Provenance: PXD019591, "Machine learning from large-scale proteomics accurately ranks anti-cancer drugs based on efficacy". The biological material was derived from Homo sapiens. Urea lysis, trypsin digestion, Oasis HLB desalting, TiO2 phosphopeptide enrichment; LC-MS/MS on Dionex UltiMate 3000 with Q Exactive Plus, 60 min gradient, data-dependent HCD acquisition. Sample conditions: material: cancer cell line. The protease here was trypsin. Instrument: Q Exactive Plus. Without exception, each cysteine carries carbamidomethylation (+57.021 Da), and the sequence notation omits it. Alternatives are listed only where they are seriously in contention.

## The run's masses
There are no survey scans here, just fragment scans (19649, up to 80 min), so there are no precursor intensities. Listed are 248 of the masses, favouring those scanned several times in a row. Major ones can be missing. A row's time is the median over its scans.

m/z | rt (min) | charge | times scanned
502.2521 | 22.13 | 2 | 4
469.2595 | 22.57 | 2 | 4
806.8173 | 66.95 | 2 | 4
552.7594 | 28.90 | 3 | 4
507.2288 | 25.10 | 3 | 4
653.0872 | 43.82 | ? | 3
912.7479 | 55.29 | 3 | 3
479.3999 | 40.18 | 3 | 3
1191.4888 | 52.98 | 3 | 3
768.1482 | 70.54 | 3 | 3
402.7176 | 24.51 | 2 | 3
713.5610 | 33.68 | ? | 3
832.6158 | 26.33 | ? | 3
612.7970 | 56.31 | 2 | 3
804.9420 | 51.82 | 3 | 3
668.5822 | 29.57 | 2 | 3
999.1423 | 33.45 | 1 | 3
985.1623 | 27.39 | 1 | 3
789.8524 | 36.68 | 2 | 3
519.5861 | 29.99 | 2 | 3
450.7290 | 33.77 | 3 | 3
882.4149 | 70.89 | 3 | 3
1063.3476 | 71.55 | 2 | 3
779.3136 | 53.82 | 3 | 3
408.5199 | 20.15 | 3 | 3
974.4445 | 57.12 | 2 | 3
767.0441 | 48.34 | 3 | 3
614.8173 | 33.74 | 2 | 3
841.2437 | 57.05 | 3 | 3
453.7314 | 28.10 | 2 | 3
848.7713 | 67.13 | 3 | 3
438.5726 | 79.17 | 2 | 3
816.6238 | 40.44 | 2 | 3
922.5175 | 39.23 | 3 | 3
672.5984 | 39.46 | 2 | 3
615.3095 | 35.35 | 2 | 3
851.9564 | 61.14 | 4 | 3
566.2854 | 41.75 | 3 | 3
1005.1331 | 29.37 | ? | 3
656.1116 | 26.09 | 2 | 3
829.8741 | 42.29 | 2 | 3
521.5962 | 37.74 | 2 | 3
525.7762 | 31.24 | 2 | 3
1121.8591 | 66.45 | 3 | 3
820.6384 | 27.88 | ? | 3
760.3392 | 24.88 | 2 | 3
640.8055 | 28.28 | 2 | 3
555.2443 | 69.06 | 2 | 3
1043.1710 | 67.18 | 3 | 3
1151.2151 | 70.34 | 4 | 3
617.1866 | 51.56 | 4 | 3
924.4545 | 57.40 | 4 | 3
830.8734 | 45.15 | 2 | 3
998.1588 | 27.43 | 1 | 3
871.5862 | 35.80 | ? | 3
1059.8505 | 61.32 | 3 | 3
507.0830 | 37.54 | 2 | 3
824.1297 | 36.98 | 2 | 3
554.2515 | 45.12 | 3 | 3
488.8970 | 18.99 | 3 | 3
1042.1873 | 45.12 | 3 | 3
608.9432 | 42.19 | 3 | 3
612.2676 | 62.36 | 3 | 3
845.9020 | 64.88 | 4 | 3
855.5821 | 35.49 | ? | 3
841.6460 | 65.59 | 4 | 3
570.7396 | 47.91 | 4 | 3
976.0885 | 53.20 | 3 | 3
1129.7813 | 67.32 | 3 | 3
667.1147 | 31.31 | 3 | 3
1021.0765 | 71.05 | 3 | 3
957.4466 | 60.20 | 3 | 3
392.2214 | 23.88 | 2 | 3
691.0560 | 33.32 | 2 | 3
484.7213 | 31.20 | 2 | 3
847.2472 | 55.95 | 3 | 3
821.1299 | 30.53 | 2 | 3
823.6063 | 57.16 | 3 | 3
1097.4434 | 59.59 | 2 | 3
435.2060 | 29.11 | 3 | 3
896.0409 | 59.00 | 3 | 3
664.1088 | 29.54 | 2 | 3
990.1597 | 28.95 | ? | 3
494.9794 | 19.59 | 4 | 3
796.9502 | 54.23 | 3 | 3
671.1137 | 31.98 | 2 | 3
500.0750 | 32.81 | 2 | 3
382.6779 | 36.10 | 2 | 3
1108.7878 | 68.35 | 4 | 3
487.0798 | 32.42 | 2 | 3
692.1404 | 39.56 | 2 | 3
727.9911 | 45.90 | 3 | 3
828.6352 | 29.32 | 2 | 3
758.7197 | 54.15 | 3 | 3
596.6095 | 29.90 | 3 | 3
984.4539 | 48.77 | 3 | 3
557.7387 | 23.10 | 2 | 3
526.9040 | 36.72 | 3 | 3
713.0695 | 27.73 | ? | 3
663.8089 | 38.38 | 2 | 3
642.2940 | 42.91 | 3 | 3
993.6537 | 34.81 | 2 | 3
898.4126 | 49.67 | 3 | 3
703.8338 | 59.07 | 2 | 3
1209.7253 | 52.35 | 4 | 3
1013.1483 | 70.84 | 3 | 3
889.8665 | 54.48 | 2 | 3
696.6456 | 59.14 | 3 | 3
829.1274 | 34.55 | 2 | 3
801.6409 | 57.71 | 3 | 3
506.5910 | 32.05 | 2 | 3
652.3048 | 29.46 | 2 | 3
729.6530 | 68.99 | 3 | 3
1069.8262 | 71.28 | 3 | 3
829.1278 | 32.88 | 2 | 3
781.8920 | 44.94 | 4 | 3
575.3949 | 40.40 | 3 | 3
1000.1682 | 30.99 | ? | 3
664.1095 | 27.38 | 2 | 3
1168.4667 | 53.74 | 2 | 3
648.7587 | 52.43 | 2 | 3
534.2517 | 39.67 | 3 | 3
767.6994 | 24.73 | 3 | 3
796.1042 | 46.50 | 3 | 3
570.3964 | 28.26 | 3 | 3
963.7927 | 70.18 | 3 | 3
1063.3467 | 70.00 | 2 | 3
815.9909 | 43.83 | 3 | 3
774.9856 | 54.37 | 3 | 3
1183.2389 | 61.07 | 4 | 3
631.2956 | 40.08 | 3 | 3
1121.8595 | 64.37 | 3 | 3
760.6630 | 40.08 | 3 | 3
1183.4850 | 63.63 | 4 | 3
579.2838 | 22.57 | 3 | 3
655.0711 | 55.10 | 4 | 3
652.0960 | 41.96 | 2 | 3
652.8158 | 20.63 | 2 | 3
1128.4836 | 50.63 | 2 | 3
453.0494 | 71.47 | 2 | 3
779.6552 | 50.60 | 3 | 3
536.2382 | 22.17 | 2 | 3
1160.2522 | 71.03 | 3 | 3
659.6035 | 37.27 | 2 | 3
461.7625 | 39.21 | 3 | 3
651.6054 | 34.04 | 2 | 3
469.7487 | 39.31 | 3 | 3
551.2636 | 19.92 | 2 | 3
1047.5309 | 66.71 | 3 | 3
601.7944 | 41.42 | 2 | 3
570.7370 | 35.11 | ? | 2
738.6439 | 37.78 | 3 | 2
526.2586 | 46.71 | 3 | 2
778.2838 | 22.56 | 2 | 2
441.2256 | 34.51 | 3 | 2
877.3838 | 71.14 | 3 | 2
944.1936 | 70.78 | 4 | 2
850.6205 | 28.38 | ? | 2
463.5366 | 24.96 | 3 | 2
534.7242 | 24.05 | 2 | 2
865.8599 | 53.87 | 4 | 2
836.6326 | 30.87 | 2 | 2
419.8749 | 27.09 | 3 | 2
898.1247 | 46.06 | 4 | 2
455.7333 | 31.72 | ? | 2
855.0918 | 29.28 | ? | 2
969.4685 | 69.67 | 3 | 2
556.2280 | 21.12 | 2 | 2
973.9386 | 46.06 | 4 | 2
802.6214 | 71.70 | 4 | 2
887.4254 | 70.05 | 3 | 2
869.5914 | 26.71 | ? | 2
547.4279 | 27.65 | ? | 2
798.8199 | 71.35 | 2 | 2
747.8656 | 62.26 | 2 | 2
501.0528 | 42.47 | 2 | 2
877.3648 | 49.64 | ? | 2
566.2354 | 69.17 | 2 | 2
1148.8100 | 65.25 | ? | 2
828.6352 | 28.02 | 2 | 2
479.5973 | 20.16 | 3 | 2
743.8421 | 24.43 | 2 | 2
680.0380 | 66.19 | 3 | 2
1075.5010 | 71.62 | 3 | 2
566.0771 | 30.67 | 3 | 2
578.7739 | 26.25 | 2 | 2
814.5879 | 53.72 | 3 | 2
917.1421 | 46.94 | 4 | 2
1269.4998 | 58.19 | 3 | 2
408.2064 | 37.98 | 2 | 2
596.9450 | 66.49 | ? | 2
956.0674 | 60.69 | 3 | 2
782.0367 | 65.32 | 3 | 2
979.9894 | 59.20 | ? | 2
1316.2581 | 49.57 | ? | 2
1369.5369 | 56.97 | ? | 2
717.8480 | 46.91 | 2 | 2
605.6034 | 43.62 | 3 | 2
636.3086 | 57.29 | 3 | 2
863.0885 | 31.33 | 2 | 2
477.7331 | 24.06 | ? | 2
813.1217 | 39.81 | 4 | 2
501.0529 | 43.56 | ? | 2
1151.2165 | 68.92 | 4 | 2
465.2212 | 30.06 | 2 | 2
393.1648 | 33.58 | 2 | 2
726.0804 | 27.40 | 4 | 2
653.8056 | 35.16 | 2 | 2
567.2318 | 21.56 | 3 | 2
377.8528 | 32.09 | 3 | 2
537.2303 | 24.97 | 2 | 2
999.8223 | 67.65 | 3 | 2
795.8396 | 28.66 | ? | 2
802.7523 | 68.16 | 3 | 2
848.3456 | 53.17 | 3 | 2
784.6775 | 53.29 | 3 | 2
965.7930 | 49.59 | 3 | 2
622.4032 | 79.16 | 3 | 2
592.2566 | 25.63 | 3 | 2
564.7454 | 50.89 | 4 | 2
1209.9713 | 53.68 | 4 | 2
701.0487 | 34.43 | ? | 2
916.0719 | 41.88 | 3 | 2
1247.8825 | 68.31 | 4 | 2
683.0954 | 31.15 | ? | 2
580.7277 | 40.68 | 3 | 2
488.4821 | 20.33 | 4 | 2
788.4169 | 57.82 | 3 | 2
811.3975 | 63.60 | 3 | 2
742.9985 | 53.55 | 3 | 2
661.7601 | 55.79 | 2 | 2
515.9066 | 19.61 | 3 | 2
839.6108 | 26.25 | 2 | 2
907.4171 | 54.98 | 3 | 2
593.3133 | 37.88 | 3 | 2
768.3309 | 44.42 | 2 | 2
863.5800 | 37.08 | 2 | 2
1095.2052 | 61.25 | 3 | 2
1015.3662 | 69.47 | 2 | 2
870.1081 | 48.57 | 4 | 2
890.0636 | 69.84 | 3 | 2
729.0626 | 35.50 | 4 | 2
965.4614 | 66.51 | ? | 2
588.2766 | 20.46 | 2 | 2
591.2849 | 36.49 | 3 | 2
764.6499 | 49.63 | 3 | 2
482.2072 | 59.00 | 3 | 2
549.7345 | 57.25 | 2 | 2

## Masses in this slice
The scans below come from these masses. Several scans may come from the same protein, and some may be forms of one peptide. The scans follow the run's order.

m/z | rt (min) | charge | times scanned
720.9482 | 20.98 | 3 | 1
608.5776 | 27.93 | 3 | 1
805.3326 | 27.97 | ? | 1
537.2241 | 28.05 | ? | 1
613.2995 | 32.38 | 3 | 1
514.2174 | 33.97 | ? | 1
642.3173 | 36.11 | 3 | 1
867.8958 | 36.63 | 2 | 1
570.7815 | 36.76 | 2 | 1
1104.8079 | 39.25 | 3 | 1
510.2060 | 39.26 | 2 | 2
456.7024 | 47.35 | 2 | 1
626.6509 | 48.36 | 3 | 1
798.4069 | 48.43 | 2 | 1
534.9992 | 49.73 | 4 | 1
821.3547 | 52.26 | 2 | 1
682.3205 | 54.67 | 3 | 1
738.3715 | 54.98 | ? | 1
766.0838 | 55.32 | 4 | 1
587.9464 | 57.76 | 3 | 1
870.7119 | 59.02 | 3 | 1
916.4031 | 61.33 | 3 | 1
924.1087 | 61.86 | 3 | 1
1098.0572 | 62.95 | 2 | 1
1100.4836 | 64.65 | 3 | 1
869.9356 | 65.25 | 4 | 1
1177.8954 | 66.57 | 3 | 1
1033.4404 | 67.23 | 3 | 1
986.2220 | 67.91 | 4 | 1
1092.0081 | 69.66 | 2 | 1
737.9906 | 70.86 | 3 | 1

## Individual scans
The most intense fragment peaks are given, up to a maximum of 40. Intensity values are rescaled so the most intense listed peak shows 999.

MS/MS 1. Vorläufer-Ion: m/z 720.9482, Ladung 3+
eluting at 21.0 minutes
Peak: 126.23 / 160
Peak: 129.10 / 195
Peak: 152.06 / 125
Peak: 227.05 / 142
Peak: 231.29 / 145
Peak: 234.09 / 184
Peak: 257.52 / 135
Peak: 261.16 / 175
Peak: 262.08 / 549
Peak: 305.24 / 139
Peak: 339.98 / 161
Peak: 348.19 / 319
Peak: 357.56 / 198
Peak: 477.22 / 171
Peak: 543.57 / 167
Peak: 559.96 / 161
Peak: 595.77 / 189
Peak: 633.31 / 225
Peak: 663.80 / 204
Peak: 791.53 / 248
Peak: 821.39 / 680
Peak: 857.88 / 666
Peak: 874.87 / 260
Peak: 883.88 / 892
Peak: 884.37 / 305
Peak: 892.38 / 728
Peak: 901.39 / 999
Proposed sequence: TCSS[Phospho]MTSHGSSHTSGVESGGK [0.25] or TCSSMTS[Phospho]HGSSHTSGVESGGK [0.25] or TCSSMT[Phospho]SHGSSHTSGVESGGK [0.15] or TCS[Phospho]SMTSHGSSHTSGVESGGK [0.10]
Too few site-determining ions to place the modification firmly.
Protein: FERM domain-containing protein 6 (FRMD6, Q96NE9), if the peptide is right
Peak annotations (best match):
y1-H2O 129.10
a2 234.09
y3 261.16
b2 262.08
y4 348.19
y5 477.22
y7 633.31
y14^2 663.80
y9 821.39
y18-H3PO4^2 857.88
y19-H3PO4^2 901.39

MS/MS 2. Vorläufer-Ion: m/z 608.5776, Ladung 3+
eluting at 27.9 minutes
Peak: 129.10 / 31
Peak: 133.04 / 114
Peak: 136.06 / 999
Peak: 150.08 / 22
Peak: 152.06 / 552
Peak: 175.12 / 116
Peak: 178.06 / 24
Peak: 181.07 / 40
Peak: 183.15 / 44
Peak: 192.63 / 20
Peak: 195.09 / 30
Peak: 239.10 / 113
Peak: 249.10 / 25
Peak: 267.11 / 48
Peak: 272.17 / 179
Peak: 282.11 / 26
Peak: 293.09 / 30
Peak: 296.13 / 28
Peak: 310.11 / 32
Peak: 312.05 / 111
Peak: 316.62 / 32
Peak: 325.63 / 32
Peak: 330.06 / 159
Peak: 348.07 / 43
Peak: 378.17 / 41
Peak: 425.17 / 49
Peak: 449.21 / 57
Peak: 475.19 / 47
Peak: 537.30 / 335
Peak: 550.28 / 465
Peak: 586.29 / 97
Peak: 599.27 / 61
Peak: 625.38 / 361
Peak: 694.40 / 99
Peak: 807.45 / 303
Proposed sequence: GHTESCSCPLQQS[Phospho]PR [0.90]
Protein: cGMP-specific 3',5'-cyclic phosphodiesterase (PDE5A, O76074)
Peak annotations:
immonium C(cam) 133.04
y1 175.12
b2 195.09
y2 272.17
b3 296.13
b4 425.17
y7-H3PO4 807.45

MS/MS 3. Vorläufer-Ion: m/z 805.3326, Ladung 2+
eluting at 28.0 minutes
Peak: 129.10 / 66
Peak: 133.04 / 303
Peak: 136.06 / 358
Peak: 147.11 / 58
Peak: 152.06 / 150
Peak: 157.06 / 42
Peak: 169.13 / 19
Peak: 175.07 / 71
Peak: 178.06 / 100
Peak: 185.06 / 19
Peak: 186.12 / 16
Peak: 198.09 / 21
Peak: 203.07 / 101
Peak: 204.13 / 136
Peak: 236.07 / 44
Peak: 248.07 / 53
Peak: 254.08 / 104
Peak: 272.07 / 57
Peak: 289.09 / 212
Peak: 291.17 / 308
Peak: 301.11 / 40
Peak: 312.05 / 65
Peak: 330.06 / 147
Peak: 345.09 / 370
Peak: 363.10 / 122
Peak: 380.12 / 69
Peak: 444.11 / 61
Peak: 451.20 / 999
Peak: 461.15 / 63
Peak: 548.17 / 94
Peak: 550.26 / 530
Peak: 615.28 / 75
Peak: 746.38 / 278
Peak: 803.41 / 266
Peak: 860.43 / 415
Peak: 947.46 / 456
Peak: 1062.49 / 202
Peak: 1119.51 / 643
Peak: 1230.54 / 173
Proposed sequence: DSCQGDSGGPVVCSGK [0.99]
Protein: Serine protease 1 (PRSS1, P00760, Bos taurus), a common contaminant
Peak annotations:
y1-H2O 129.10
immonium C(cam) 133.04
y1 147.11
a2 175.07
b2-H2O 185.06
y2-H2O 186.12
b2 203.07
y2 204.13
internal-SC 248.07
internal-CQ 289.09
y3 291.17
internal-QGD 301.11
b3-H2O 345.09
b3 363.10
y4 451.20
internal-CQGD 461.15
b5 548.17
y5 550.26
y13-H2O^2 615.28
y7 746.38
y8 803.41
y9 860.43
y10 947.46
y11 1062.49
y12 1119.51
y13-NH3 1230.54

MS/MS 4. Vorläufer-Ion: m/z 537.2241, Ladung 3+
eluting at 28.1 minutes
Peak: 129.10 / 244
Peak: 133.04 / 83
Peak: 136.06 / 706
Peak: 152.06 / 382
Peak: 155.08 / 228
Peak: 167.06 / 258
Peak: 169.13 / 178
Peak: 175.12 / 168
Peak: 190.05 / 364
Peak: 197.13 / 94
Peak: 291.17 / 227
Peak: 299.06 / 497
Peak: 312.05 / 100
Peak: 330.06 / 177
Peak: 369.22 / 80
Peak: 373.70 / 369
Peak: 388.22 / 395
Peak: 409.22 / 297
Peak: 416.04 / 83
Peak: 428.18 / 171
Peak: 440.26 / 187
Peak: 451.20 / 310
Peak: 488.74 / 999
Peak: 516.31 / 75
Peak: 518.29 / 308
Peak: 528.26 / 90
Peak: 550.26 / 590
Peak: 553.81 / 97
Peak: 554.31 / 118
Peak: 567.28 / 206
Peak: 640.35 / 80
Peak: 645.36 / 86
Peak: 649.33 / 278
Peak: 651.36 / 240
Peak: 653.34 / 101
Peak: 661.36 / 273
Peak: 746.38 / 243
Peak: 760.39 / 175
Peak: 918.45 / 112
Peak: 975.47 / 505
Same neutral mass as scan 3, in a different charge state and at about the same time. The peaks in common include scan 3's y3, y4, y5 and y7.
Proposed sequence: DSCQGDSGGPVVCSGK [0.90]
Protein: Serine protease 1 (PRSS1, P00760, Bos taurus), a common contaminant
Peak annotations:
y1-H2O 129.10
immonium C(cam) 133.04
y3 291.17
y7^2 373.70
y4 451.20
y5 550.26
y6 649.33
y7 746.38

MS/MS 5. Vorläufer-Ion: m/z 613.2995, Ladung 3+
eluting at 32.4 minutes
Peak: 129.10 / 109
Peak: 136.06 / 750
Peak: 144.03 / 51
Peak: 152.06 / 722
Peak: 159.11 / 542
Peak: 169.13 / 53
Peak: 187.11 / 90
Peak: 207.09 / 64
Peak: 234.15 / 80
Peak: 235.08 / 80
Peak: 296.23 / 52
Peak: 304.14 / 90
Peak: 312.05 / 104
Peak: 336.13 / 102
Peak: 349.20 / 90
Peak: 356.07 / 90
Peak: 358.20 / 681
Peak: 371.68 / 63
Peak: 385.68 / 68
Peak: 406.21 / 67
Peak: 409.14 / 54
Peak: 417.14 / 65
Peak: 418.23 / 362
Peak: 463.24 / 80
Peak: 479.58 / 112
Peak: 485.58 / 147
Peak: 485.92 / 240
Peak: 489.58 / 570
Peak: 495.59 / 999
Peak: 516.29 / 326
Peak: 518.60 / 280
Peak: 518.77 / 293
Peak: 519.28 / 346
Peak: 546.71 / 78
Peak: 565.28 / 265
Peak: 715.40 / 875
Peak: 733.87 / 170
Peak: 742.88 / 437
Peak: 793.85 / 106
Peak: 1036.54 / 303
Proposed sequence: SVPS[Phospho]HTLPSHPVTPSSK [0.50] or SVPSHT[Phospho]LPSHPVTPSSK [0.25] or S[Phospho]VPSHTLPSHPVTPSSK [0.15]
Too few site-determining ions to place the modification firmly.
Protein: Rho guanine nucleotide exchange factor 7 (ARHGEF7, Q14155)
Peak annotations (best match):
y1-H2O 129.10
a2 159.11
b2 187.11
y2 234.15
b6-H2O^2 336.13
y7-H2O^2 349.20
y7^2 358.20
y4 418.23
y10^2 518.77
y5 519.28
y7 715.40
y10 1036.54

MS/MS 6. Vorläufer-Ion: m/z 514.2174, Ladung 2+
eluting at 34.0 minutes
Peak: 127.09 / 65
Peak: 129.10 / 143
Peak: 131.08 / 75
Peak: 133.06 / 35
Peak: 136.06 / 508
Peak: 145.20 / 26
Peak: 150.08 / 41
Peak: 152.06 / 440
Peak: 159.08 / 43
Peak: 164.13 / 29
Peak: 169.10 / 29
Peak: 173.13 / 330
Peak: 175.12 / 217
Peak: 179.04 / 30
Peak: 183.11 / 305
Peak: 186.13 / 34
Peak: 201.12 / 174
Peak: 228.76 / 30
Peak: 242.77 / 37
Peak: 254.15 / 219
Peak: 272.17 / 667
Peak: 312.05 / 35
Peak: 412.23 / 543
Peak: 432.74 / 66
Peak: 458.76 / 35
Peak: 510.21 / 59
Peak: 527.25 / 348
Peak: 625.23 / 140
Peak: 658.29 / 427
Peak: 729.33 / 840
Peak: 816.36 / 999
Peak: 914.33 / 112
Proposed sequence: ISAMDAS[Phospho]PR [0.99]
Protein: 1-phosphatidylinositol 3-phosphate 5-kinase (PIKFYVE, Q9Y2I7)
Peak annotations:
internal-SA-CO 131.08
internal-SA 159.08
a2 173.13
y1 175.12
b2-H2O 183.11
b2 201.12
b3-H2O 254.15
y2 272.17
y4-H3PO4 412.23
y4 510.21
y5-H3PO4 527.25
y5 625.23
b7-H3PO4 658.29
y7-H3PO4 729.33
y8-H3PO4 816.36
y8 914.33

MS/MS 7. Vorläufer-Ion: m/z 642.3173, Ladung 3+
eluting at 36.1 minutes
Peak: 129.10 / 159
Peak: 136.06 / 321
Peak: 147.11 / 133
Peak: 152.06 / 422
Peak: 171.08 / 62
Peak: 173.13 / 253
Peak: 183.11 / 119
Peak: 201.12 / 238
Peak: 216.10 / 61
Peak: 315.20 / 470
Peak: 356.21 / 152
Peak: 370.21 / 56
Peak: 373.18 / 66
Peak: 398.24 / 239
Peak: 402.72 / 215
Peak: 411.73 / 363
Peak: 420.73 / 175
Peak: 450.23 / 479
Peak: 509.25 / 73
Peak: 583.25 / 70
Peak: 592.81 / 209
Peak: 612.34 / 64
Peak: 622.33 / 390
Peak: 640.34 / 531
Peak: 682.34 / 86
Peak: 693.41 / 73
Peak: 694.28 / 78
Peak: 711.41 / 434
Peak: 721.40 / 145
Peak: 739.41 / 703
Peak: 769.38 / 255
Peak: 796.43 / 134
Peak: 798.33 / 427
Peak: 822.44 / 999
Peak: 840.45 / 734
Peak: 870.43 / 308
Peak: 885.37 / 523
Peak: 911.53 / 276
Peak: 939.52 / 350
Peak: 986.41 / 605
Proposed sequence: ESRPGLVTVTSSQST[Phospho]PAK [0.85] or ESRPGLVTVTSSQS[Phospho]TPAK [0.10]
Too few site-determining ions to place the modification firmly.
Protein: Denticleless protein homolog (DTL, Q9NZJ0)
Peak annotations (best match):
y1-H2O 129.10
y1 147.11
y2-NH3 201.12
internal-SQ 216.10
y3 315.20
b7^2 370.21
b3 373.18
y4-H3PO4 398.24
b8-H2O^2 411.73
b8^2 420.73
b5-H2O 509.25
y5 583.25
a6 612.34
b6-H2O 622.33
b6 640.34
y6-NH3 694.28
a7 711.41
b7-H2O 721.40
b7 739.41
y7 798.33
b8-H2O 822.44
b8 840.45
y8 885.37
a9 911.53
b9 939.52
y9 986.41

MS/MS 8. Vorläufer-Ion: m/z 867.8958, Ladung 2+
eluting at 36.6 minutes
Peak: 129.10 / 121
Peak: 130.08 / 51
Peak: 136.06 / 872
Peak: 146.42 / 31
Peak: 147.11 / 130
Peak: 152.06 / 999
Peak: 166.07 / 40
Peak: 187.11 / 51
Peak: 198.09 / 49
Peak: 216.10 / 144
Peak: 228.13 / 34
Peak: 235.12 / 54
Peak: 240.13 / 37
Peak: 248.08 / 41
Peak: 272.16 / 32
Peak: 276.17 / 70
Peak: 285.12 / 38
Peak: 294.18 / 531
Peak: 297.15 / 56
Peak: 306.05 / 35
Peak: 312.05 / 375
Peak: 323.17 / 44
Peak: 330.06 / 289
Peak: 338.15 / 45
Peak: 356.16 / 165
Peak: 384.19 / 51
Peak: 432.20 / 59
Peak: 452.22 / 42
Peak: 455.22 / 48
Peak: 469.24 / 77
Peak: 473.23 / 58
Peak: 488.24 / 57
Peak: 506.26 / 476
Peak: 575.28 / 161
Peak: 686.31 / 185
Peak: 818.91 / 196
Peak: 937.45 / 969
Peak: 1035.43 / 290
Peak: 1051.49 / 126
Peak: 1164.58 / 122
Proposed sequence: VSQSALNPHQS[Phospho]PDFK [0.99]
Protein: Mitogen-activated protein kinase kinase kinase 20 (MAP3K20, Q9NYL2)
Peak annotations:
y1-H2O 129.10
y1-NH3 130.08
y1 147.11
b2 187.11
internal-SQ-H2O 198.09
internal-SQ 216.10
internal-LN 228.13
internal-PH 235.12
internal-SAL 272.16
y2-H2O 276.17
y2 294.18
b3-H2O 297.15
b4-H2O 384.19
b5-H2O 455.22
b5 473.23
y4 506.26
y5-H3PO4 575.28
precursor-H3PO4^2 818.91
y8-H3PO4 937.45
y8 1035.43
y9-H3PO4 1051.49
y10-H3PO4 1164.58

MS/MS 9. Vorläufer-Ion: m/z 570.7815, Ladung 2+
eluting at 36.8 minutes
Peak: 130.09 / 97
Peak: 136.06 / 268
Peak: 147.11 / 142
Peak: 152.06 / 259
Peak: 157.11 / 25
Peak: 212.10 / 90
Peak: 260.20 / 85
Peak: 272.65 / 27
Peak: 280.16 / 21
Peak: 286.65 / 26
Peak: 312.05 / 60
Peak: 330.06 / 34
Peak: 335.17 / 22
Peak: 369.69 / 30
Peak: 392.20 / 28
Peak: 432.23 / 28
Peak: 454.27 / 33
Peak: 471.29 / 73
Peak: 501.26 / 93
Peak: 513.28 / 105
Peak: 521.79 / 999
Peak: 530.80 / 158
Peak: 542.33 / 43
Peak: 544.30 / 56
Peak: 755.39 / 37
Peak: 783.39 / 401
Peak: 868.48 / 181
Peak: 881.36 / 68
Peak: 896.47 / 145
Proposed sequence: RQFS[Phospho]APNLK [0.99]
Protein: Isoform 3 of Kinesin-like protein KIF1B (KIF1B, O60333-3)
Peak annotations:
y1-NH3 130.09
y1 147.11
internal-PN 212.10
y2 260.20
b5-H3PO4^2 286.65
b6-H3PO4^2 335.17
b7-H3PO4^2 392.20
b3 432.23
y4-NH3 454.27
y4 471.29
b4-H3PO4 501.26
precursor-H3PO4^2 521.79
y5 542.33
b7-H3PO4 783.39
b7 881.36
b8-H3PO4 896.47

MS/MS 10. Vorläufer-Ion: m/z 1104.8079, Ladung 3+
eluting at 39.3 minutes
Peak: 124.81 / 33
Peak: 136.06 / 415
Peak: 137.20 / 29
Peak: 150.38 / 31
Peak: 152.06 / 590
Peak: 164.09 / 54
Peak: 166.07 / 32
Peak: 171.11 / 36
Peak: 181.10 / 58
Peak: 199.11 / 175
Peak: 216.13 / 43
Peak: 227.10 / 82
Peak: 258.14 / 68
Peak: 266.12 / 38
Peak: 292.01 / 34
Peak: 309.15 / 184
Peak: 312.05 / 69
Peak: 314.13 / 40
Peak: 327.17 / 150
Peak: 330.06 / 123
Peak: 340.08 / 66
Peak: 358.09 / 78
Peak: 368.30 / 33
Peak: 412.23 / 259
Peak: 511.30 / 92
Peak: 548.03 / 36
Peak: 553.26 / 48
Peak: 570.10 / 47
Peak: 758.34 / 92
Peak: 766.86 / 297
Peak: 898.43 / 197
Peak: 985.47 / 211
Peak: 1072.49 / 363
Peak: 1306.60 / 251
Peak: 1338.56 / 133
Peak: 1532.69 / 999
Proposed sequence: TNSDSALHQSTMT[Phospho]PTQPESFSSGSQDVHQK [0.20] or TNSDS[Phospho]ALHQSTMTPTQPESFSSGSQDVHQK [0.10] or TNS[Phospho]DSALHQSTMTPTQPESFSSGSQDVHQK [0.10] or TNSDSALHQS[Phospho]TMTPTQPESFSSGSQDVHQK [0.05]
Too few site-determining ions to place the modification firmly.
Protein: CREB-regulated transcription coactivator 1 (CRTC1, Q6UUV9), if the peptide is right
Peak annotations (best match):
internal-PT-CO 171.11
internal-PT-H2O 181.10
internal-PT 199.11
internal-PE 227.10
y2-NH3 258.14
internal-HQ 266.12
internal-PTQ-H2O 309.15
internal-PES 314.13
internal-PTQ 327.17
y3 412.23
y4 511.30
internal-PTQPE 553.26
y14-NH3^2 758.34
y14^2 766.86
y8 898.43
y9 985.47
y10 1072.49
y12 1306.60
y14 1532.69

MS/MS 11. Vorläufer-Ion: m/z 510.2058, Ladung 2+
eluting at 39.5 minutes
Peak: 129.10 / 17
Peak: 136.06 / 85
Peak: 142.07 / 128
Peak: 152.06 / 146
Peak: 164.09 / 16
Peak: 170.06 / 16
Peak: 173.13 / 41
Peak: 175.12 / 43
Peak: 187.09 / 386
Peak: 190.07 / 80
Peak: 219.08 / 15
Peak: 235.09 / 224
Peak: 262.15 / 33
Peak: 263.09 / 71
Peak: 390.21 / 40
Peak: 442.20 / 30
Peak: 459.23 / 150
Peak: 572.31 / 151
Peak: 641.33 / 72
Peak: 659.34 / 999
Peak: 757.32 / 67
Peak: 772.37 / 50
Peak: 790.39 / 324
Proposed sequence: MMSLS[Phospho]QSR [0.99]
Protein: Receptor-interacting serine/threonine-protein kinase 2 (RIPK2, O43353)
Peak annotations:
y1 175.12
internal-MS 219.08
a2 235.09
y2 262.15
b2 263.09
y3 390.21
y4-H3PO4 459.23
y5-H3PO4 572.31
y6-H3PO4 659.34
y6 757.32
y7-H3PO4 790.39

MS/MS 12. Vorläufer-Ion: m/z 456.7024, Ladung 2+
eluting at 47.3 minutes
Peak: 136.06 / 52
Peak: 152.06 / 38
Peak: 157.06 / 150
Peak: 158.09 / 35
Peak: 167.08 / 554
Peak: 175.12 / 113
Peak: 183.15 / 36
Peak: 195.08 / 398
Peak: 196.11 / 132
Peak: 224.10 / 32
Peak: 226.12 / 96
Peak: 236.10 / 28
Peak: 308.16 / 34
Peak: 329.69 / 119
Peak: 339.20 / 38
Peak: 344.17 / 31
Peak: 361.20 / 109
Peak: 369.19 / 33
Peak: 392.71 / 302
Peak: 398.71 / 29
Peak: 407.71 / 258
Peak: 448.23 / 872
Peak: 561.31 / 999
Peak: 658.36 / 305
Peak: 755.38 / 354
Proposed sequence: SS[Phospho]PLSWR [0.65] or S[Phospho]SPLSWR [0.30]
Too few site-determining ions to place the modification firmly.
Protein: Neuron navigator 1 (NAV1, Q8NEY1)
Peak annotations (best match):
b2-H3PO4 157.06
y1-NH3 158.09
y1 175.12
y5^2 329.69
y2-NH3 344.17
y2 361.20
precursor-H3PO4^2 407.71
y3 448.23
y4 561.31
y5 658.36

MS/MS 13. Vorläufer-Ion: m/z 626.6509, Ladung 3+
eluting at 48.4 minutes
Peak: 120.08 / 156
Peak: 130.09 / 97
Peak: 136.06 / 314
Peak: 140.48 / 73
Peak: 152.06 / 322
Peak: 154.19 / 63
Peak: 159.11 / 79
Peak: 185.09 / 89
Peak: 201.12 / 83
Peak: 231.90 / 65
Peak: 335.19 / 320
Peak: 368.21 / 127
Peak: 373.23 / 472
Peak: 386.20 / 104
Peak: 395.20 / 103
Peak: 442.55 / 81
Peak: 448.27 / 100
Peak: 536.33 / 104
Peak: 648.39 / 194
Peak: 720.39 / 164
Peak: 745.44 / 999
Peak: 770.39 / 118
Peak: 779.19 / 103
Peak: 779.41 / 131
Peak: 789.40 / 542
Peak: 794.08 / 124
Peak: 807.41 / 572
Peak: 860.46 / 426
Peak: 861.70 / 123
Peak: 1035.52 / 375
Proposed sequence: GGPRPVS[Phospho]SSIDPSLLSTK [0.45] or GGPRPVSS[Phospho]SIDPSLLSTK [0.35] or GGPRPVSSS[Phospho]IDPSLLSTK [0.10]
Too few site-determining ions to place the modification firmly.
Protein: Neuron navigator 1 (NAV1, Q8NEY1)
Peak annotations (best match):
y1-NH3 130.09
internal-PS 185.09
internal-SI 201.12
y3 335.19
b4 368.21
y7^2 373.23
y4 448.27
y6 648.39
y7 745.44
b9-H3PO4 807.41
y8 860.46
b11-H3PO4 1035.52

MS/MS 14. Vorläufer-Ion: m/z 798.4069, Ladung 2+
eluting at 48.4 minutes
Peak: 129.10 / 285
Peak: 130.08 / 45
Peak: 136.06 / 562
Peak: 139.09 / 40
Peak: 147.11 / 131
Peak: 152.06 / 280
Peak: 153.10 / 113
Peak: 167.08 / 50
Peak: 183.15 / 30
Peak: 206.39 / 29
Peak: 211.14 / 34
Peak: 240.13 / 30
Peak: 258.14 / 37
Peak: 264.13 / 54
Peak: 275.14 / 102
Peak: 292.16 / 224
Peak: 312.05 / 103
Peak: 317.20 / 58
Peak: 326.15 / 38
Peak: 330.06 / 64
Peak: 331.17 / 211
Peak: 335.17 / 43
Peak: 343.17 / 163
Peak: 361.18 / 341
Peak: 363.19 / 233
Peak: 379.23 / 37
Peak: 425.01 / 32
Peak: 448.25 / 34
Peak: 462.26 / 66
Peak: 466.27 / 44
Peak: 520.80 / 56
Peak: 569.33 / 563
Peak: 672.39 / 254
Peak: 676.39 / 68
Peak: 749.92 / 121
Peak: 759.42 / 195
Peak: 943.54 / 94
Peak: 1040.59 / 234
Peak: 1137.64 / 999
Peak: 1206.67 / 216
Proposed sequence: KYS[Phospho]PPAISPLVSEK [0.99]
Protein: Ubiquitin carboxyl-terminal hydrolase 10 (USP10, Q14694)
Peak annotations:
y1-H2O 129.10
y1 147.11
internal-PL-CO 183.15
internal-PL 211.14
y2-H2O 258.14
b2-NH3 275.14
b2 292.16
b3-H3PO4 361.18
y3 363.19
internal-PPAI 379.23
y4 462.26
internal-PPAIS 466.27
y10^2 520.80
y11^2 569.33
y6 672.39
y7 759.42
y9 943.54
y10 1040.59
y11 1137.64
y12-H3PO4 1206.67

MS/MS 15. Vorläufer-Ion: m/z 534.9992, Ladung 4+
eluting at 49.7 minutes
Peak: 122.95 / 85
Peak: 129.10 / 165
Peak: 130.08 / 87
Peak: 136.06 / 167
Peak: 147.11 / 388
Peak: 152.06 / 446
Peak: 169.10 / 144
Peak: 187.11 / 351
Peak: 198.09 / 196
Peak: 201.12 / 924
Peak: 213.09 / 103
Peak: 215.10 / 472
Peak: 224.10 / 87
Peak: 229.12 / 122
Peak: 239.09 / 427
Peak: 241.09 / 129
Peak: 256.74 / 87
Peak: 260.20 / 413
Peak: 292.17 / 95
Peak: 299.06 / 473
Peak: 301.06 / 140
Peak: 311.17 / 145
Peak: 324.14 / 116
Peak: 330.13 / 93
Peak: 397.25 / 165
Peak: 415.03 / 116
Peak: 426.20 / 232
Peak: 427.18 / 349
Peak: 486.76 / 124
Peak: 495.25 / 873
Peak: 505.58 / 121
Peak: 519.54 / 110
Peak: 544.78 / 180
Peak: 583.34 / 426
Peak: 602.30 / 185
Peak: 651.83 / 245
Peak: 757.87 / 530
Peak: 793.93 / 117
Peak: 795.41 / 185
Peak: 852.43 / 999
Proposed sequence: VDINT[Phospho]PDVDVHGPDWHLK [0.99]
Protein: Neuroblast differentiation-associated protein AHNAK (AHNAK, Q09666)
Peak annotations:
y1-H2O 129.10
y1-NH3 130.08
y1 147.11
a2 187.11
internal-DI-CO 201.12
internal-PD 213.09
b2 215.10
internal-DI 229.12
y2 260.20
y4^2 292.17
internal-WH 324.14
internal-DVD 330.13
y3 397.25
internal-PDVD 427.18
y8^2 495.25
y13^3 505.58
y9^2 544.78
y4 583.34
y10^2 602.30
y11^2 651.83
y13^2 757.87
y6 795.41
y7 852.43

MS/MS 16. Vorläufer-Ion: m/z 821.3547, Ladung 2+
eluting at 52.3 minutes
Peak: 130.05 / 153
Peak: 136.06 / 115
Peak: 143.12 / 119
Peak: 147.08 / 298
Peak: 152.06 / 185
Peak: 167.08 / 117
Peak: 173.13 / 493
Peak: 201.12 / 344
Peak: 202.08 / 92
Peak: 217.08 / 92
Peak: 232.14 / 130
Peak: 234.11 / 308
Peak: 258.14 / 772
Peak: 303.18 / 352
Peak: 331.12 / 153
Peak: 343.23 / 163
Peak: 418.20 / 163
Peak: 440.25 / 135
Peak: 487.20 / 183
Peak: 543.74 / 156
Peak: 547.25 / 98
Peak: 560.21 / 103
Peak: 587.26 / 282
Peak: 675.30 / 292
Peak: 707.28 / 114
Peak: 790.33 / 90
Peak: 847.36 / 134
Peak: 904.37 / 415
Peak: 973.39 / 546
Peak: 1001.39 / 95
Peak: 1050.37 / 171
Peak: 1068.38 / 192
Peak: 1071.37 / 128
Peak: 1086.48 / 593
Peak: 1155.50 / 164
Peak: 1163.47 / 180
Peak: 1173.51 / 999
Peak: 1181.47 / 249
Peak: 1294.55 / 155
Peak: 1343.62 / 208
Proposed sequence: SLGLSLS[Phospho]GGDQEDAGR [0.90]
Protein: N-acetyl-D-glucosamine kinase (NAGK, Q9UJ70)
Peak annotations:
a2 173.13
b2 201.12
y2 232.14
b3 258.14
y3 303.18
y4 418.20
b5-H2O 440.25
y10-H3PO4^2 487.20
y11-H3PO4^2 543.74
y5 547.25
y12-H3PO4^2 587.26
y6 675.30
y7 790.33
y8 847.36
y9 904.37
y10-H3PO4 973.39
y10 1071.37
y11-H3PO4 1086.48
y12-H3PO4 1173.51
y14-H3PO4 1343.62

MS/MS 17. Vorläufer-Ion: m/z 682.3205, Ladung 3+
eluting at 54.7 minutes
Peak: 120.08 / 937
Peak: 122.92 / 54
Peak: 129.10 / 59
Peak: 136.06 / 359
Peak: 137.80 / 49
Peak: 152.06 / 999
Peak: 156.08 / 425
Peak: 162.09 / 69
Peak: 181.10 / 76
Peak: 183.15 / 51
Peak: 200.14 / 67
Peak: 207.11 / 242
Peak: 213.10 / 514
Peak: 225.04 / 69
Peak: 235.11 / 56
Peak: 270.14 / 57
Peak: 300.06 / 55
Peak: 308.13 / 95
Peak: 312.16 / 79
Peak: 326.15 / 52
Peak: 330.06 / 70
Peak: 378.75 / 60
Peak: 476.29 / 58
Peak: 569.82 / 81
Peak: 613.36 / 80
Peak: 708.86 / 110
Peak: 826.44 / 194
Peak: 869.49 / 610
Proposed sequence: FSNIS[Phospho]PENHISLTNVVGH [0.85]
Protein: Interferon-inducible double-stranded RNA-dependent protein kinase activator A (PRKRA, O75569)
Peak annotations:
immonium F 120.08
y1 156.08
a2 207.11
y2 213.10
b2 235.11
y3 312.16
y13^2 708.86
y8 826.44

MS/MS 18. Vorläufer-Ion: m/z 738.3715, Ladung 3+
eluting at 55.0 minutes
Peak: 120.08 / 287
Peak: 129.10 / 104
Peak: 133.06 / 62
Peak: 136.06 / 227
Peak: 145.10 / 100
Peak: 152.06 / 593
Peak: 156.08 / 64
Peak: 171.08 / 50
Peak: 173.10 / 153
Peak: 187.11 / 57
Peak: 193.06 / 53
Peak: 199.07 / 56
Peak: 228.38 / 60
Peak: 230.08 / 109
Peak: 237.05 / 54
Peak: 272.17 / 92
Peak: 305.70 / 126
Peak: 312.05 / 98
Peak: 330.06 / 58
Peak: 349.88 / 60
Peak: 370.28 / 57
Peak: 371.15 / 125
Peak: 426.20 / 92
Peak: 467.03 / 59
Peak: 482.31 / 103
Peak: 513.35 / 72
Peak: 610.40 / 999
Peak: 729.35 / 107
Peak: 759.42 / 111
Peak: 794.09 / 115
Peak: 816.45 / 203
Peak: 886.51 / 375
Proposed sequence: TAS[Phospho]EINFDKLQFEPPLRK [0.80] or T[Phospho]ASEINFDKLQFEPPLRK [0.10]
Too few site-determining ions to place the modification firmly.
Protein: Mitogen-activated protein kinase kinase kinase kinase 5 (MAP4K5, Q9Y4K4)
Peak annotations (best match):
immonium F 120.08
y1-H2O 129.10
a2 145.10
y5^2 305.70
b4-H3PO4 371.15
y4 513.35
y5 610.40
y12^2 759.42
y13^2 816.45
y7 886.51

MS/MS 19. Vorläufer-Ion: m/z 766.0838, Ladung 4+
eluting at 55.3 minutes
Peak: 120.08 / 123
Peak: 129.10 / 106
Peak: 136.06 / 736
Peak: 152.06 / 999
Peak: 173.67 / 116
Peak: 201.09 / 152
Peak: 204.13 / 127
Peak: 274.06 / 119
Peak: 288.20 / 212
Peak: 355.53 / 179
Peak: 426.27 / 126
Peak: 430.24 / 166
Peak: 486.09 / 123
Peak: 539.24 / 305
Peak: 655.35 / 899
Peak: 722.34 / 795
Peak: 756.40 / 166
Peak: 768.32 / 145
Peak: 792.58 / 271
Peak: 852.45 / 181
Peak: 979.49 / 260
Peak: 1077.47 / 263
Proposed sequence: AELGS[Phospho]WSSQEHLEWEPACQTPQPSAR [0.20] or AELGSWS[Phospho]SQEHLEWEPACQTPQPSAR [0.20] or AELGSWSS[Phospho]QEHLEWEPACQTPQPSAR [0.15]
Too few site-determining ions to place the modification firmly.
Protein: Kinesin-like protein KIFC3 (KIFC3, Q9BVG8), if the peptide is right
Peak annotations (best match):
b2 201.09
y4 430.24
y6 655.35
y7 756.40

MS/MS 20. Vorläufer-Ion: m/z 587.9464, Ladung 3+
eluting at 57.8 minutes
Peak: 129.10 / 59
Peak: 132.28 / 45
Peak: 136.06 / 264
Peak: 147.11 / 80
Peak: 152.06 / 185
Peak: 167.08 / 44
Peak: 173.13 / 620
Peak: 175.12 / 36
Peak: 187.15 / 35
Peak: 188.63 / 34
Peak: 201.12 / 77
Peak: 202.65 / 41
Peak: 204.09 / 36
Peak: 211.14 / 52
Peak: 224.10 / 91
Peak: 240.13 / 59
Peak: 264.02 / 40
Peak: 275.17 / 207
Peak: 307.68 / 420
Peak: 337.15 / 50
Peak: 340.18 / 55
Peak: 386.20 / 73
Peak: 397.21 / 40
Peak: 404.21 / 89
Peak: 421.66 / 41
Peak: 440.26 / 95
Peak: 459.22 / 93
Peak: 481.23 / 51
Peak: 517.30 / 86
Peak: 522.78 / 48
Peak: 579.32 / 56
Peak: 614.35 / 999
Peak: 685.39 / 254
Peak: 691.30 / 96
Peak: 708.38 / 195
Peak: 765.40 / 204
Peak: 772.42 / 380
Proposed sequence: no reliable match

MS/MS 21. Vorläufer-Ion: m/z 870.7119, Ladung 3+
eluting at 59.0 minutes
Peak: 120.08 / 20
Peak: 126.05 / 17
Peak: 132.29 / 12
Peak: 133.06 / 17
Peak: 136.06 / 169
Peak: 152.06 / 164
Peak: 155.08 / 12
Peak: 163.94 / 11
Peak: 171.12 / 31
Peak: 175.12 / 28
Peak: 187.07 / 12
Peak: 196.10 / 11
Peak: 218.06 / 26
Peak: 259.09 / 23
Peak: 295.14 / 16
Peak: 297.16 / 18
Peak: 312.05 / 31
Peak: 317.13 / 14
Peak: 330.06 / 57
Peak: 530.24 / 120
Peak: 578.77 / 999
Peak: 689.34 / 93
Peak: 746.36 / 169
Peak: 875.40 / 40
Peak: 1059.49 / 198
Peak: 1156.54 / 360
Proposed sequence: GCVS[Phospho]VDNLTGLEEPPSEGPGSCLR [0.65] or GCVSVDNLT[Phospho]GLEEPPSEGPGSCLR [0.25]
Too few site-determining ions to place the modification firmly.
Protein: NUAK family SNF1-like kinase 2 (NUAK2, Q9H093)
Peak annotations (best match):
internal-GP 155.08
y1 175.12
internal-EG 187.07
b2 218.06
internal-EE 259.09
b3 317.13
y10^2 530.24
y11^2 578.77
y6 689.34
y7 746.36
y8 875.40
y10 1059.49
y11 1156.54

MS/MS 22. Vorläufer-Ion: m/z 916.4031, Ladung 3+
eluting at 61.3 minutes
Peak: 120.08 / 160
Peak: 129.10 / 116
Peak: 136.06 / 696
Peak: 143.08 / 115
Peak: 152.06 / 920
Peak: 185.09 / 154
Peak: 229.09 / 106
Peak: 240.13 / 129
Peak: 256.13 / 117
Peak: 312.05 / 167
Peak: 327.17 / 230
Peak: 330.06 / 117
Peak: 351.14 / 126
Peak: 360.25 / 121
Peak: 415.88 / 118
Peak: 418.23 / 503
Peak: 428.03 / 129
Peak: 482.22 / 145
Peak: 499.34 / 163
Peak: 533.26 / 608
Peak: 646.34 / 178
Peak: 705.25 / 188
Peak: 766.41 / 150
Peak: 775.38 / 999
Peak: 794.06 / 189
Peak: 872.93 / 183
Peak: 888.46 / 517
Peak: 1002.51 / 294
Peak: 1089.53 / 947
Proposed sequence: MTNNEDSLS[Phospho]PTSSTLSNLELDAAEK [0.55] or MTNNEDSLSPTSS[Phospho]TLSNLELDAAEK [0.15] or MTNNEDSLSPTS[Phospho]STLSNLELDAAEK [0.10] or MTNNEDSLSPTSST[Phospho]LSNLELDAAEK [0.05]
Too few site-determining ions to place the modification firmly.
Protein: Myocardin-related transcription factor B (MRTFB, Q9ULH7), if the peptide is right
Peak annotations (best match):
y1-H2O 129.10
internal-AA 143.08
internal-NN 229.09
y4 418.23
y5 533.26
y6 646.34
b6 705.25
y7 775.38
y17-H3PO4^2 872.93
y8 888.46
y9 1002.51
y10 1089.53

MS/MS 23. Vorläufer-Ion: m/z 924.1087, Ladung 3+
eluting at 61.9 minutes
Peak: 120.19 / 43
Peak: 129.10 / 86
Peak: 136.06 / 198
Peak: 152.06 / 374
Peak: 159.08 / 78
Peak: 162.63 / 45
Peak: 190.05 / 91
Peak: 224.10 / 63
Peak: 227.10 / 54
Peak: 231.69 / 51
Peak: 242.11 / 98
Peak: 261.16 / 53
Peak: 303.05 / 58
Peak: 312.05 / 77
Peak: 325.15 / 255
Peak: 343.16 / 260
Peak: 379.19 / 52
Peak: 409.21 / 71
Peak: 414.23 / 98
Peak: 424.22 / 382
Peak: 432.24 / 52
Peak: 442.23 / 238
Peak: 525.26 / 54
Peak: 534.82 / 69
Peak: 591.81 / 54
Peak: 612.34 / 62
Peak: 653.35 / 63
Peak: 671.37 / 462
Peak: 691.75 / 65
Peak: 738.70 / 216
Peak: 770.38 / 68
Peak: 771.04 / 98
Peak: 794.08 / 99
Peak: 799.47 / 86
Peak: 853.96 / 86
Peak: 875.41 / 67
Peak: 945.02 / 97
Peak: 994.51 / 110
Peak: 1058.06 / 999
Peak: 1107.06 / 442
Proposed sequence: TGTTVPES[Phospho]IHS[Phospho]FIGDGLVKPEALNK [0.80]
Protein: Serine/threonine-protein kinase mTOR (MTOR, P42345), if the peptide is right
Peak annotations:
y1-H2O 129.10
b2 159.08
b3-H2O 242.11
y2 261.16
b4-H2O 343.16
b5-H2O 442.23
y10^2 534.82
y12-NH3^2 612.34
y6-H2O 653.35
y6 671.37
y7 799.47
y16-H3PO4^2 853.96
y20-H3PO4^2 1107.06

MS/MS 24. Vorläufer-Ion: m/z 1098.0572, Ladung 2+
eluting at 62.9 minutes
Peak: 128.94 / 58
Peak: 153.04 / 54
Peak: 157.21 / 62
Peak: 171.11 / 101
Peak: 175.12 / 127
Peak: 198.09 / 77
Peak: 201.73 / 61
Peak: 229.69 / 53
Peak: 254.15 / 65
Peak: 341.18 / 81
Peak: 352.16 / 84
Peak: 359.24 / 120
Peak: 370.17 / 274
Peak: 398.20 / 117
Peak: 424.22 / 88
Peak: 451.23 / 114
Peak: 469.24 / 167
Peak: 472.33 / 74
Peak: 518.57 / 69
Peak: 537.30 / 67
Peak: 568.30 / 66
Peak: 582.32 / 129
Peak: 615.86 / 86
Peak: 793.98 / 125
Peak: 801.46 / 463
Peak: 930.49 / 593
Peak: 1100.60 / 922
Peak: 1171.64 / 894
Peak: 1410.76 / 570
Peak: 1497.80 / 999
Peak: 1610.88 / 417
Proposed sequence: AGSATVLSGS[Phospho]IAGLEGGSQLALR [0.85]
Protein: Unconventional myosin-XVIIIa (MYO18A, Q92614)
Peak annotations:
internal-GL 171.11
y1 175.12
b3-H2O 198.09
y3 359.24
b5-H2O 370.17
b6-H2O 469.24
y4 472.33
b7-H2O 582.32
y8 801.46
y9 930.49
y11 1100.60
y12 1171.64
y15-H3PO4 1410.76
y16-H3PO4 1497.80
y17-H3PO4 1610.88

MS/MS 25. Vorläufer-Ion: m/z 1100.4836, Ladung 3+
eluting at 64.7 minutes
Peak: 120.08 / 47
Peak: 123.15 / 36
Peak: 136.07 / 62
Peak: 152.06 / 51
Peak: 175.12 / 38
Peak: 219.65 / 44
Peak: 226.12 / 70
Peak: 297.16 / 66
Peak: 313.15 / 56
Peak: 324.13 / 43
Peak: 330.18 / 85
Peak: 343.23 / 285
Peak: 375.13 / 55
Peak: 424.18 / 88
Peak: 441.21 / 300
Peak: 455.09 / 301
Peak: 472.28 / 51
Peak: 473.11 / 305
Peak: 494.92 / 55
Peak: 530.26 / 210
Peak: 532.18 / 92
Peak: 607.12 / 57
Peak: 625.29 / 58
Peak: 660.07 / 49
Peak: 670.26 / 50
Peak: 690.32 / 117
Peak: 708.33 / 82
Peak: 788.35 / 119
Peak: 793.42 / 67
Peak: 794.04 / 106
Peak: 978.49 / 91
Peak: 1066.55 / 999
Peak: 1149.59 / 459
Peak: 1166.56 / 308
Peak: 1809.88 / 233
Proposed sequence: GSVS[Phospho]QPST[Phospho]PS[Phospho]PPKPTGIFQTSANSSFEPVK [0.35] or GS[Phospho]VSQPST[Phospho]PS[Phospho]PPKPTGIFQTSANSSFEPVK [0.25] or GSVS[Phospho]QPS[Phospho]TPS[Phospho]PPKPTGIFQTSANSSFEPVK [0.15] or GS[Phospho]VSQPS[Phospho]TPS[Phospho]PPKPTGIFQTSANSSFEPVK [0.10]
Too few site-determining ions to place the modification firmly.
Protein: Protein transport protein Sec16A (SEC16A, O15027)
Peak annotations (best match):
immonium F 120.08
b3-H2O 226.12
b4-H3PO4 313.15
y3 343.23
b5-H3PO4 441.21
y4 472.28
b7-H3PO4 625.29
y7 793.42
y9 978.49
y20^2 1066.55
y22-H3PO4^2 1149.59
y11 1166.56
y17 1809.88

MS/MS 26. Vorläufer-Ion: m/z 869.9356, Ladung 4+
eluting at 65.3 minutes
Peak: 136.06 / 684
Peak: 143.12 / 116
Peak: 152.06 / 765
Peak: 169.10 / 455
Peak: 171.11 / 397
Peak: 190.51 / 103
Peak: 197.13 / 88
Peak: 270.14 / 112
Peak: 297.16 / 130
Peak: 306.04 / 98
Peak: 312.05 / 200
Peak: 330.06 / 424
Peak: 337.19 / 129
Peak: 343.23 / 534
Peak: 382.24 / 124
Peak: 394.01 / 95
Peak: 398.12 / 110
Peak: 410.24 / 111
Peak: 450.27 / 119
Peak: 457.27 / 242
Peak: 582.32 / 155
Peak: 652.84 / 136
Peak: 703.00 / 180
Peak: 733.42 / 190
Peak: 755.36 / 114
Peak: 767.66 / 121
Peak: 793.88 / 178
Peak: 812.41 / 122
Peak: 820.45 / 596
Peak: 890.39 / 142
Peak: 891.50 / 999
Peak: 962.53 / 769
Proposed sequence: GIAPAPALSVS[Phospho]PQNNHSPDPGLSNLAASYLNPVK [0.35] or GIAPAPALSVSPQNNHSPDPGLS[Phospho]NLAASYLNPVK [0.20] or GIAPAPALSVSPQNNHS[Phospho]PDPGLSNLAASYLNPVK [0.20] or GIAPAPALS[Phospho]VSPQNNHSPDPGLSNLAASYLNPVK [0.10]
Too few site-determining ions to place the modification firmly.
Protein: Kinesin-like protein KIF13B (KIF13B, Q9NQT8)
Peak annotations (best match):
a2 143.12
internal-AP 169.10
b2 171.11
internal-PV 197.13
internal-APAP 337.19
y3 343.23
a5 382.24
b5 410.24
internal-PAPAL 450.27
y4 457.27
internal-PGLSNL 582.32
y6 733.42
b17-H3PO4^2 812.41
y7 820.45
y8 891.50
y9 962.53

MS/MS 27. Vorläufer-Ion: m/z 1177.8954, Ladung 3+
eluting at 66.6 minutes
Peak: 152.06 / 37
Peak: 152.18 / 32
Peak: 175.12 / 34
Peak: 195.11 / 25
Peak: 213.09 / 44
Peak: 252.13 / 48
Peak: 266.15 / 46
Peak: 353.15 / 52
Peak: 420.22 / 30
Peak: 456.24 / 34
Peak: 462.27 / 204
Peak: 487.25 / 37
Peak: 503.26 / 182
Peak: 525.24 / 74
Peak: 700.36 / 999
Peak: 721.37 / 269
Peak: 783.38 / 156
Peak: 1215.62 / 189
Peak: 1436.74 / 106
Proposed sequence: GAMPPAPVPAGTPAPPGPATMMPDGTLGLT[Phospho]PPTTER [0.50] or GAMPPAPVPAGTPAPPGPATMMPDGT[Phospho]LGLTPPTTER [0.10]
Too few site-determining ions to place the modification firmly.
Protein: Non-POU domain-containing octamer-binding protein (NONO, Q15233), if the peptide is right
Peak annotations (best match):
y1 175.12
internal-PD 213.09
internal-PPG 252.13
internal-PPA 266.15
internal-PPAPV 462.27
b6 525.24
y6 700.36
b8 721.37
b14 1215.62
y14-H3PO4 1436.74

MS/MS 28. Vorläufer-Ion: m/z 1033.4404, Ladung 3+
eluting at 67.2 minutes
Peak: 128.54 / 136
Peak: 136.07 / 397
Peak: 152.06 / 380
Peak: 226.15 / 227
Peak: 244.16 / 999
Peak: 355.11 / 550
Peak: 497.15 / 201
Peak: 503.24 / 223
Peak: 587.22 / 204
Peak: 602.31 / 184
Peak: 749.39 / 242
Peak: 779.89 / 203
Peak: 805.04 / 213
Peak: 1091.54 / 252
Proposed sequence: ESGY[Phospho]YSSPEPSESGELLDAGDVFVSGDPK [0.20] or ESGYY[Phospho]SSPEPSESGELLDAGDVFVSGDPK [0.20] or ESGYYSS[Phospho]PEPSESGELLDAGDVFVSGDPK [0.10]
Too few site-determining ions to place the modification firmly.
Protein: NUAK family SNF1-like kinase 2 (NUAK2, Q9H093), if the peptide is right
Peak annotations (best match):
y2-H2O 226.15
y2 244.16
y5 503.24
y6 602.31
y7 749.39
y11 1091.54

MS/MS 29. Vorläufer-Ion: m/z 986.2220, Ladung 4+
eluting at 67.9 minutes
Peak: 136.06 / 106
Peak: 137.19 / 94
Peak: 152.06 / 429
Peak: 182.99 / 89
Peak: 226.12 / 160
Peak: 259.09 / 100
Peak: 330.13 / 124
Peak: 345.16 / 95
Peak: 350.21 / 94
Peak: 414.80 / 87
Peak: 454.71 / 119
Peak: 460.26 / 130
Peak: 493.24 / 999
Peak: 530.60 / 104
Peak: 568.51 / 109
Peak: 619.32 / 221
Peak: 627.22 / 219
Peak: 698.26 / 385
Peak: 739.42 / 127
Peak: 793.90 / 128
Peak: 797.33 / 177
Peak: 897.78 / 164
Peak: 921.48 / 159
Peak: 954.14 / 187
Proposed sequence: [Gln->pyro-Glu]-QQEEEAVELQPPPPAPLS[Phospho]PPPPAPTAPQPPGDPLM[Oxidation]SR [0.55]
Protein: Phostensin (PPP1R18, Q6NYC8), if the peptide is right
Peak annotations:
internal-QP 226.12
internal-EE 259.09
internal-EEA 330.13
internal-PPPPA 460.26
y9^2 493.24
y5 619.32
b5 627.22
b6 698.26
b7 797.33
y18^2 921.48

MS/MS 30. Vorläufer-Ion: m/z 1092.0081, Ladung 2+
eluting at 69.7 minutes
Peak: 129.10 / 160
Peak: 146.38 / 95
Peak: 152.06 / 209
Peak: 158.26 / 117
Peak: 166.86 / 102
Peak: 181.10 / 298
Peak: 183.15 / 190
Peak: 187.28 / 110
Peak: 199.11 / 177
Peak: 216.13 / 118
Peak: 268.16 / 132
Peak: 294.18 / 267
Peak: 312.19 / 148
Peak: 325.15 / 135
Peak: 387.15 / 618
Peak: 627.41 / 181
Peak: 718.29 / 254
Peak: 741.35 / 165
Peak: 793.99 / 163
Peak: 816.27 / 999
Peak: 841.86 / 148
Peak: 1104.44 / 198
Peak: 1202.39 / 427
Proposed sequence: KSS[Phospho]SSSGDPSSDPLGSPTLLAL [0.15] or KSSS[Phospho]SSGDPSSDPLGSPTLLAL [0.15] or KSSSSS[Phospho]GDPSSDPLGSPTLLAL [0.10] or KSSSS[Phospho]SGDPSSDPLGSPTLLAL [0.10]
Too few site-determining ions to place the modification firmly.
Protein: Fos-related antigen 1 (FOSL1, P15407), if the peptide is right
Peak annotations (best match):
b2-NH3 199.11
b2 216.13
internal-PLG 268.16
internal-PTL-H2O 294.18
internal-PTL 312.19
internal-DPSS 387.15
y6 627.41
b8-H3PO4 718.29
b8 816.27
b12-H3PO4 1104.44

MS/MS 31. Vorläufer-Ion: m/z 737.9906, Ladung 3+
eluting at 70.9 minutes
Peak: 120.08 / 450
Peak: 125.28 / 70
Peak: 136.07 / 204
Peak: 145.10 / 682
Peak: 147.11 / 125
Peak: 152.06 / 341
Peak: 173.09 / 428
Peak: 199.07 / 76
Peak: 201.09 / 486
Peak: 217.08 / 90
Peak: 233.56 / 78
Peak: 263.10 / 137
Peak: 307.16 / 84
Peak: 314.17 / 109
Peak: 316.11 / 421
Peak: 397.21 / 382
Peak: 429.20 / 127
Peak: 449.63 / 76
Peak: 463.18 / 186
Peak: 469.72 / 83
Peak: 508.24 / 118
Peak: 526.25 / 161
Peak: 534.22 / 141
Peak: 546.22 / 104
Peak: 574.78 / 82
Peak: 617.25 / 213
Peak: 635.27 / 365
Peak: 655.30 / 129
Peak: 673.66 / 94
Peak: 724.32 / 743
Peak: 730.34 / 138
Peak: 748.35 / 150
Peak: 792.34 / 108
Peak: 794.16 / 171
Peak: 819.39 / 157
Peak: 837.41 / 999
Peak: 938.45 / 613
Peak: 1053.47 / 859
Proposed sequence: TAFDEAIAELDTLS[Phospho]EESYK [0.99]
Protein: 14-3-3 protein zeta/delta (YWHAZ, P63104)
Peak annotations:
immonium F 120.08
a2 145.10
y1 147.11
b2 173.09
internal-EA 201.09
internal-FD 263.10
internal-EAI 314.17
internal-DEA 316.11
y3 397.21
internal-DEAI 429.20
internal-AFDE 463.18
y4-H2O 508.24
y4 526.25
b5-H2O 546.22
b6-H2O 617.25
b6 635.27
y5 655.30
y6-H3PO4 724.32
b7-H2O 730.34
b7 748.35
b8 819.39
y7-H3PO4 837.41
y8-H3PO4 938.45
y9-H3PO4 1053.47

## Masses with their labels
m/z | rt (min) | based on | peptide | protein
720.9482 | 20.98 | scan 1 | TCSS[Phospho]MTSHGSSHTSGVESGGK (only a guess) | FRMD6, if the peptide is right
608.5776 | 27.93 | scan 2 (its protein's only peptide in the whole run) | GHTESCSCPLQQS[Phospho]PR | PDE5A (rests on one peptide)
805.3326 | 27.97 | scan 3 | DSCQGDSGGPVVCSGK | PRSS1 of Bos taurus, a contaminant
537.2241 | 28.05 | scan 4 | DSCQGDSGGPVVCSGK | PRSS1 of Bos taurus, a contaminant
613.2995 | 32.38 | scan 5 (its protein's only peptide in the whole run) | SVPS[Phospho]HTLPSHPVTPSSK (site uncertain) | ARHGEF7 (rests on one peptide)
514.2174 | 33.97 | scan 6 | ISAMDAS[Phospho]PR | PIKFYVE
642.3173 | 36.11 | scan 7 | ESRPGLVTVTSSQST[Phospho]PAK (site uncertain) | DTL
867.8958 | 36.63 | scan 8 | VSQSALNPHQS[Phospho]PDFK | MAP3K20
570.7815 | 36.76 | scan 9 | RQFS[Phospho]APNLK | KIF1B
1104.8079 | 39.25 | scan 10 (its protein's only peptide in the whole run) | TNSDSALHQSTMT[Phospho]PTQPESFSSGSQDVHQK (only a guess) | CRTC1, if the peptide is right (rests on one peptide)
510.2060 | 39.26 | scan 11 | MMSLS[Phospho]QSR | RIPK2
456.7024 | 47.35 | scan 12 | SS[Phospho]PLSWR (site uncertain) | NAV1
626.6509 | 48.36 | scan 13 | GGPRPVS[Phospho]SSIDPSLLSTK (site uncertain) | NAV1
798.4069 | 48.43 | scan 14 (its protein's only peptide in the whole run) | KYS[Phospho]PPAISPLVSEK | USP10 (rests on one peptide)
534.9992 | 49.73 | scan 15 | VDINT[Phospho]PDVDVHGPDWHLK | AHNAK
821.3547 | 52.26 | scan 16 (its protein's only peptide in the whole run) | SLGLSLS[Phospho]GGDQEDAGR | NAGK (rests on one peptide)
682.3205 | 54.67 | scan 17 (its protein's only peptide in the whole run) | FSNIS[Phospho]PENHISLTNVVGH | PRKRA (rests on one peptide)
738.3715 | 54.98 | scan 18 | TAS[Phospho]EINFDKLQFEPPLRK (site uncertain) | MAP4K5
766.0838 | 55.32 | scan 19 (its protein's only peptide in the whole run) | AELGS[Phospho]WSSQEHLEWEPACQTPQPSAR (only a guess) | KIFC3, if the peptide is right (rests on one peptide)
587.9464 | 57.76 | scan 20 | unknown | -
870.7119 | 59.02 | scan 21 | GCVS[Phospho]VDNLTGLEEPPSEGPGSCLR (site uncertain) | NUAK2
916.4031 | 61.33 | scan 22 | MTNNEDSLS[Phospho]PTSSTLSNLELDAAEK (uncertain) | MRTFB, if the peptide is right
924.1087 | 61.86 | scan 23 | TGTTVPES[Phospho]IHS[Phospho]FIGDGLVKPEALNK (uncertain) | MTOR, if the peptide is right
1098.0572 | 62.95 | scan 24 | AGSATVLSGS[Phospho]IAGLEGGSQLALR | MYO18A
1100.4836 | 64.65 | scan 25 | GSVS[Phospho]QPST[Phospho]PS[Phospho]PPKPTGIFQTSANSSFEPVK (site uncertain) | SEC16A
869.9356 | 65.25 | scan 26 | GIAPAPALSVS[Phospho]PQNNHSPDPGLSNLAASYLNPVK (site uncertain) | KIF13B
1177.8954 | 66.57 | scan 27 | GAMPPAPVPAGTPAPPGPATMMPDGTLGLT[Phospho]PPTTER (only a guess) | NONO, if the peptide is right
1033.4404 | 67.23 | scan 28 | ESGY[Phospho]YSSPEPSESGELLDAGDVFVSGDPK (only a guess) | NUAK2, if the peptide is right
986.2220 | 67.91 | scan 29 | [Gln->pyro-Glu]-QQEEEAVELQPPPPAPLS[Phospho]PPPPAPTAPQPPGDPLM[Oxidation]SR (uncertain) | PPP1R18, if the peptide is right
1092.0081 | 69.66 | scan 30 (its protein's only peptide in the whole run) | KSS[Phospho]SSSGDPSSDPLGSPTLLAL (only a guess) | FOSL1, if the peptide is right (rests on one peptide)
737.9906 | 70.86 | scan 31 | TAFDEAIAELDTLS[Phospho]EESYK | YWHAZ

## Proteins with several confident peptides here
- Scans 12 and 13: 2 peptides of Neuron navigator 1 (NAV1, Q8NEY1). These scans cover residues 311-317 and 689-706 of its 1877 residues.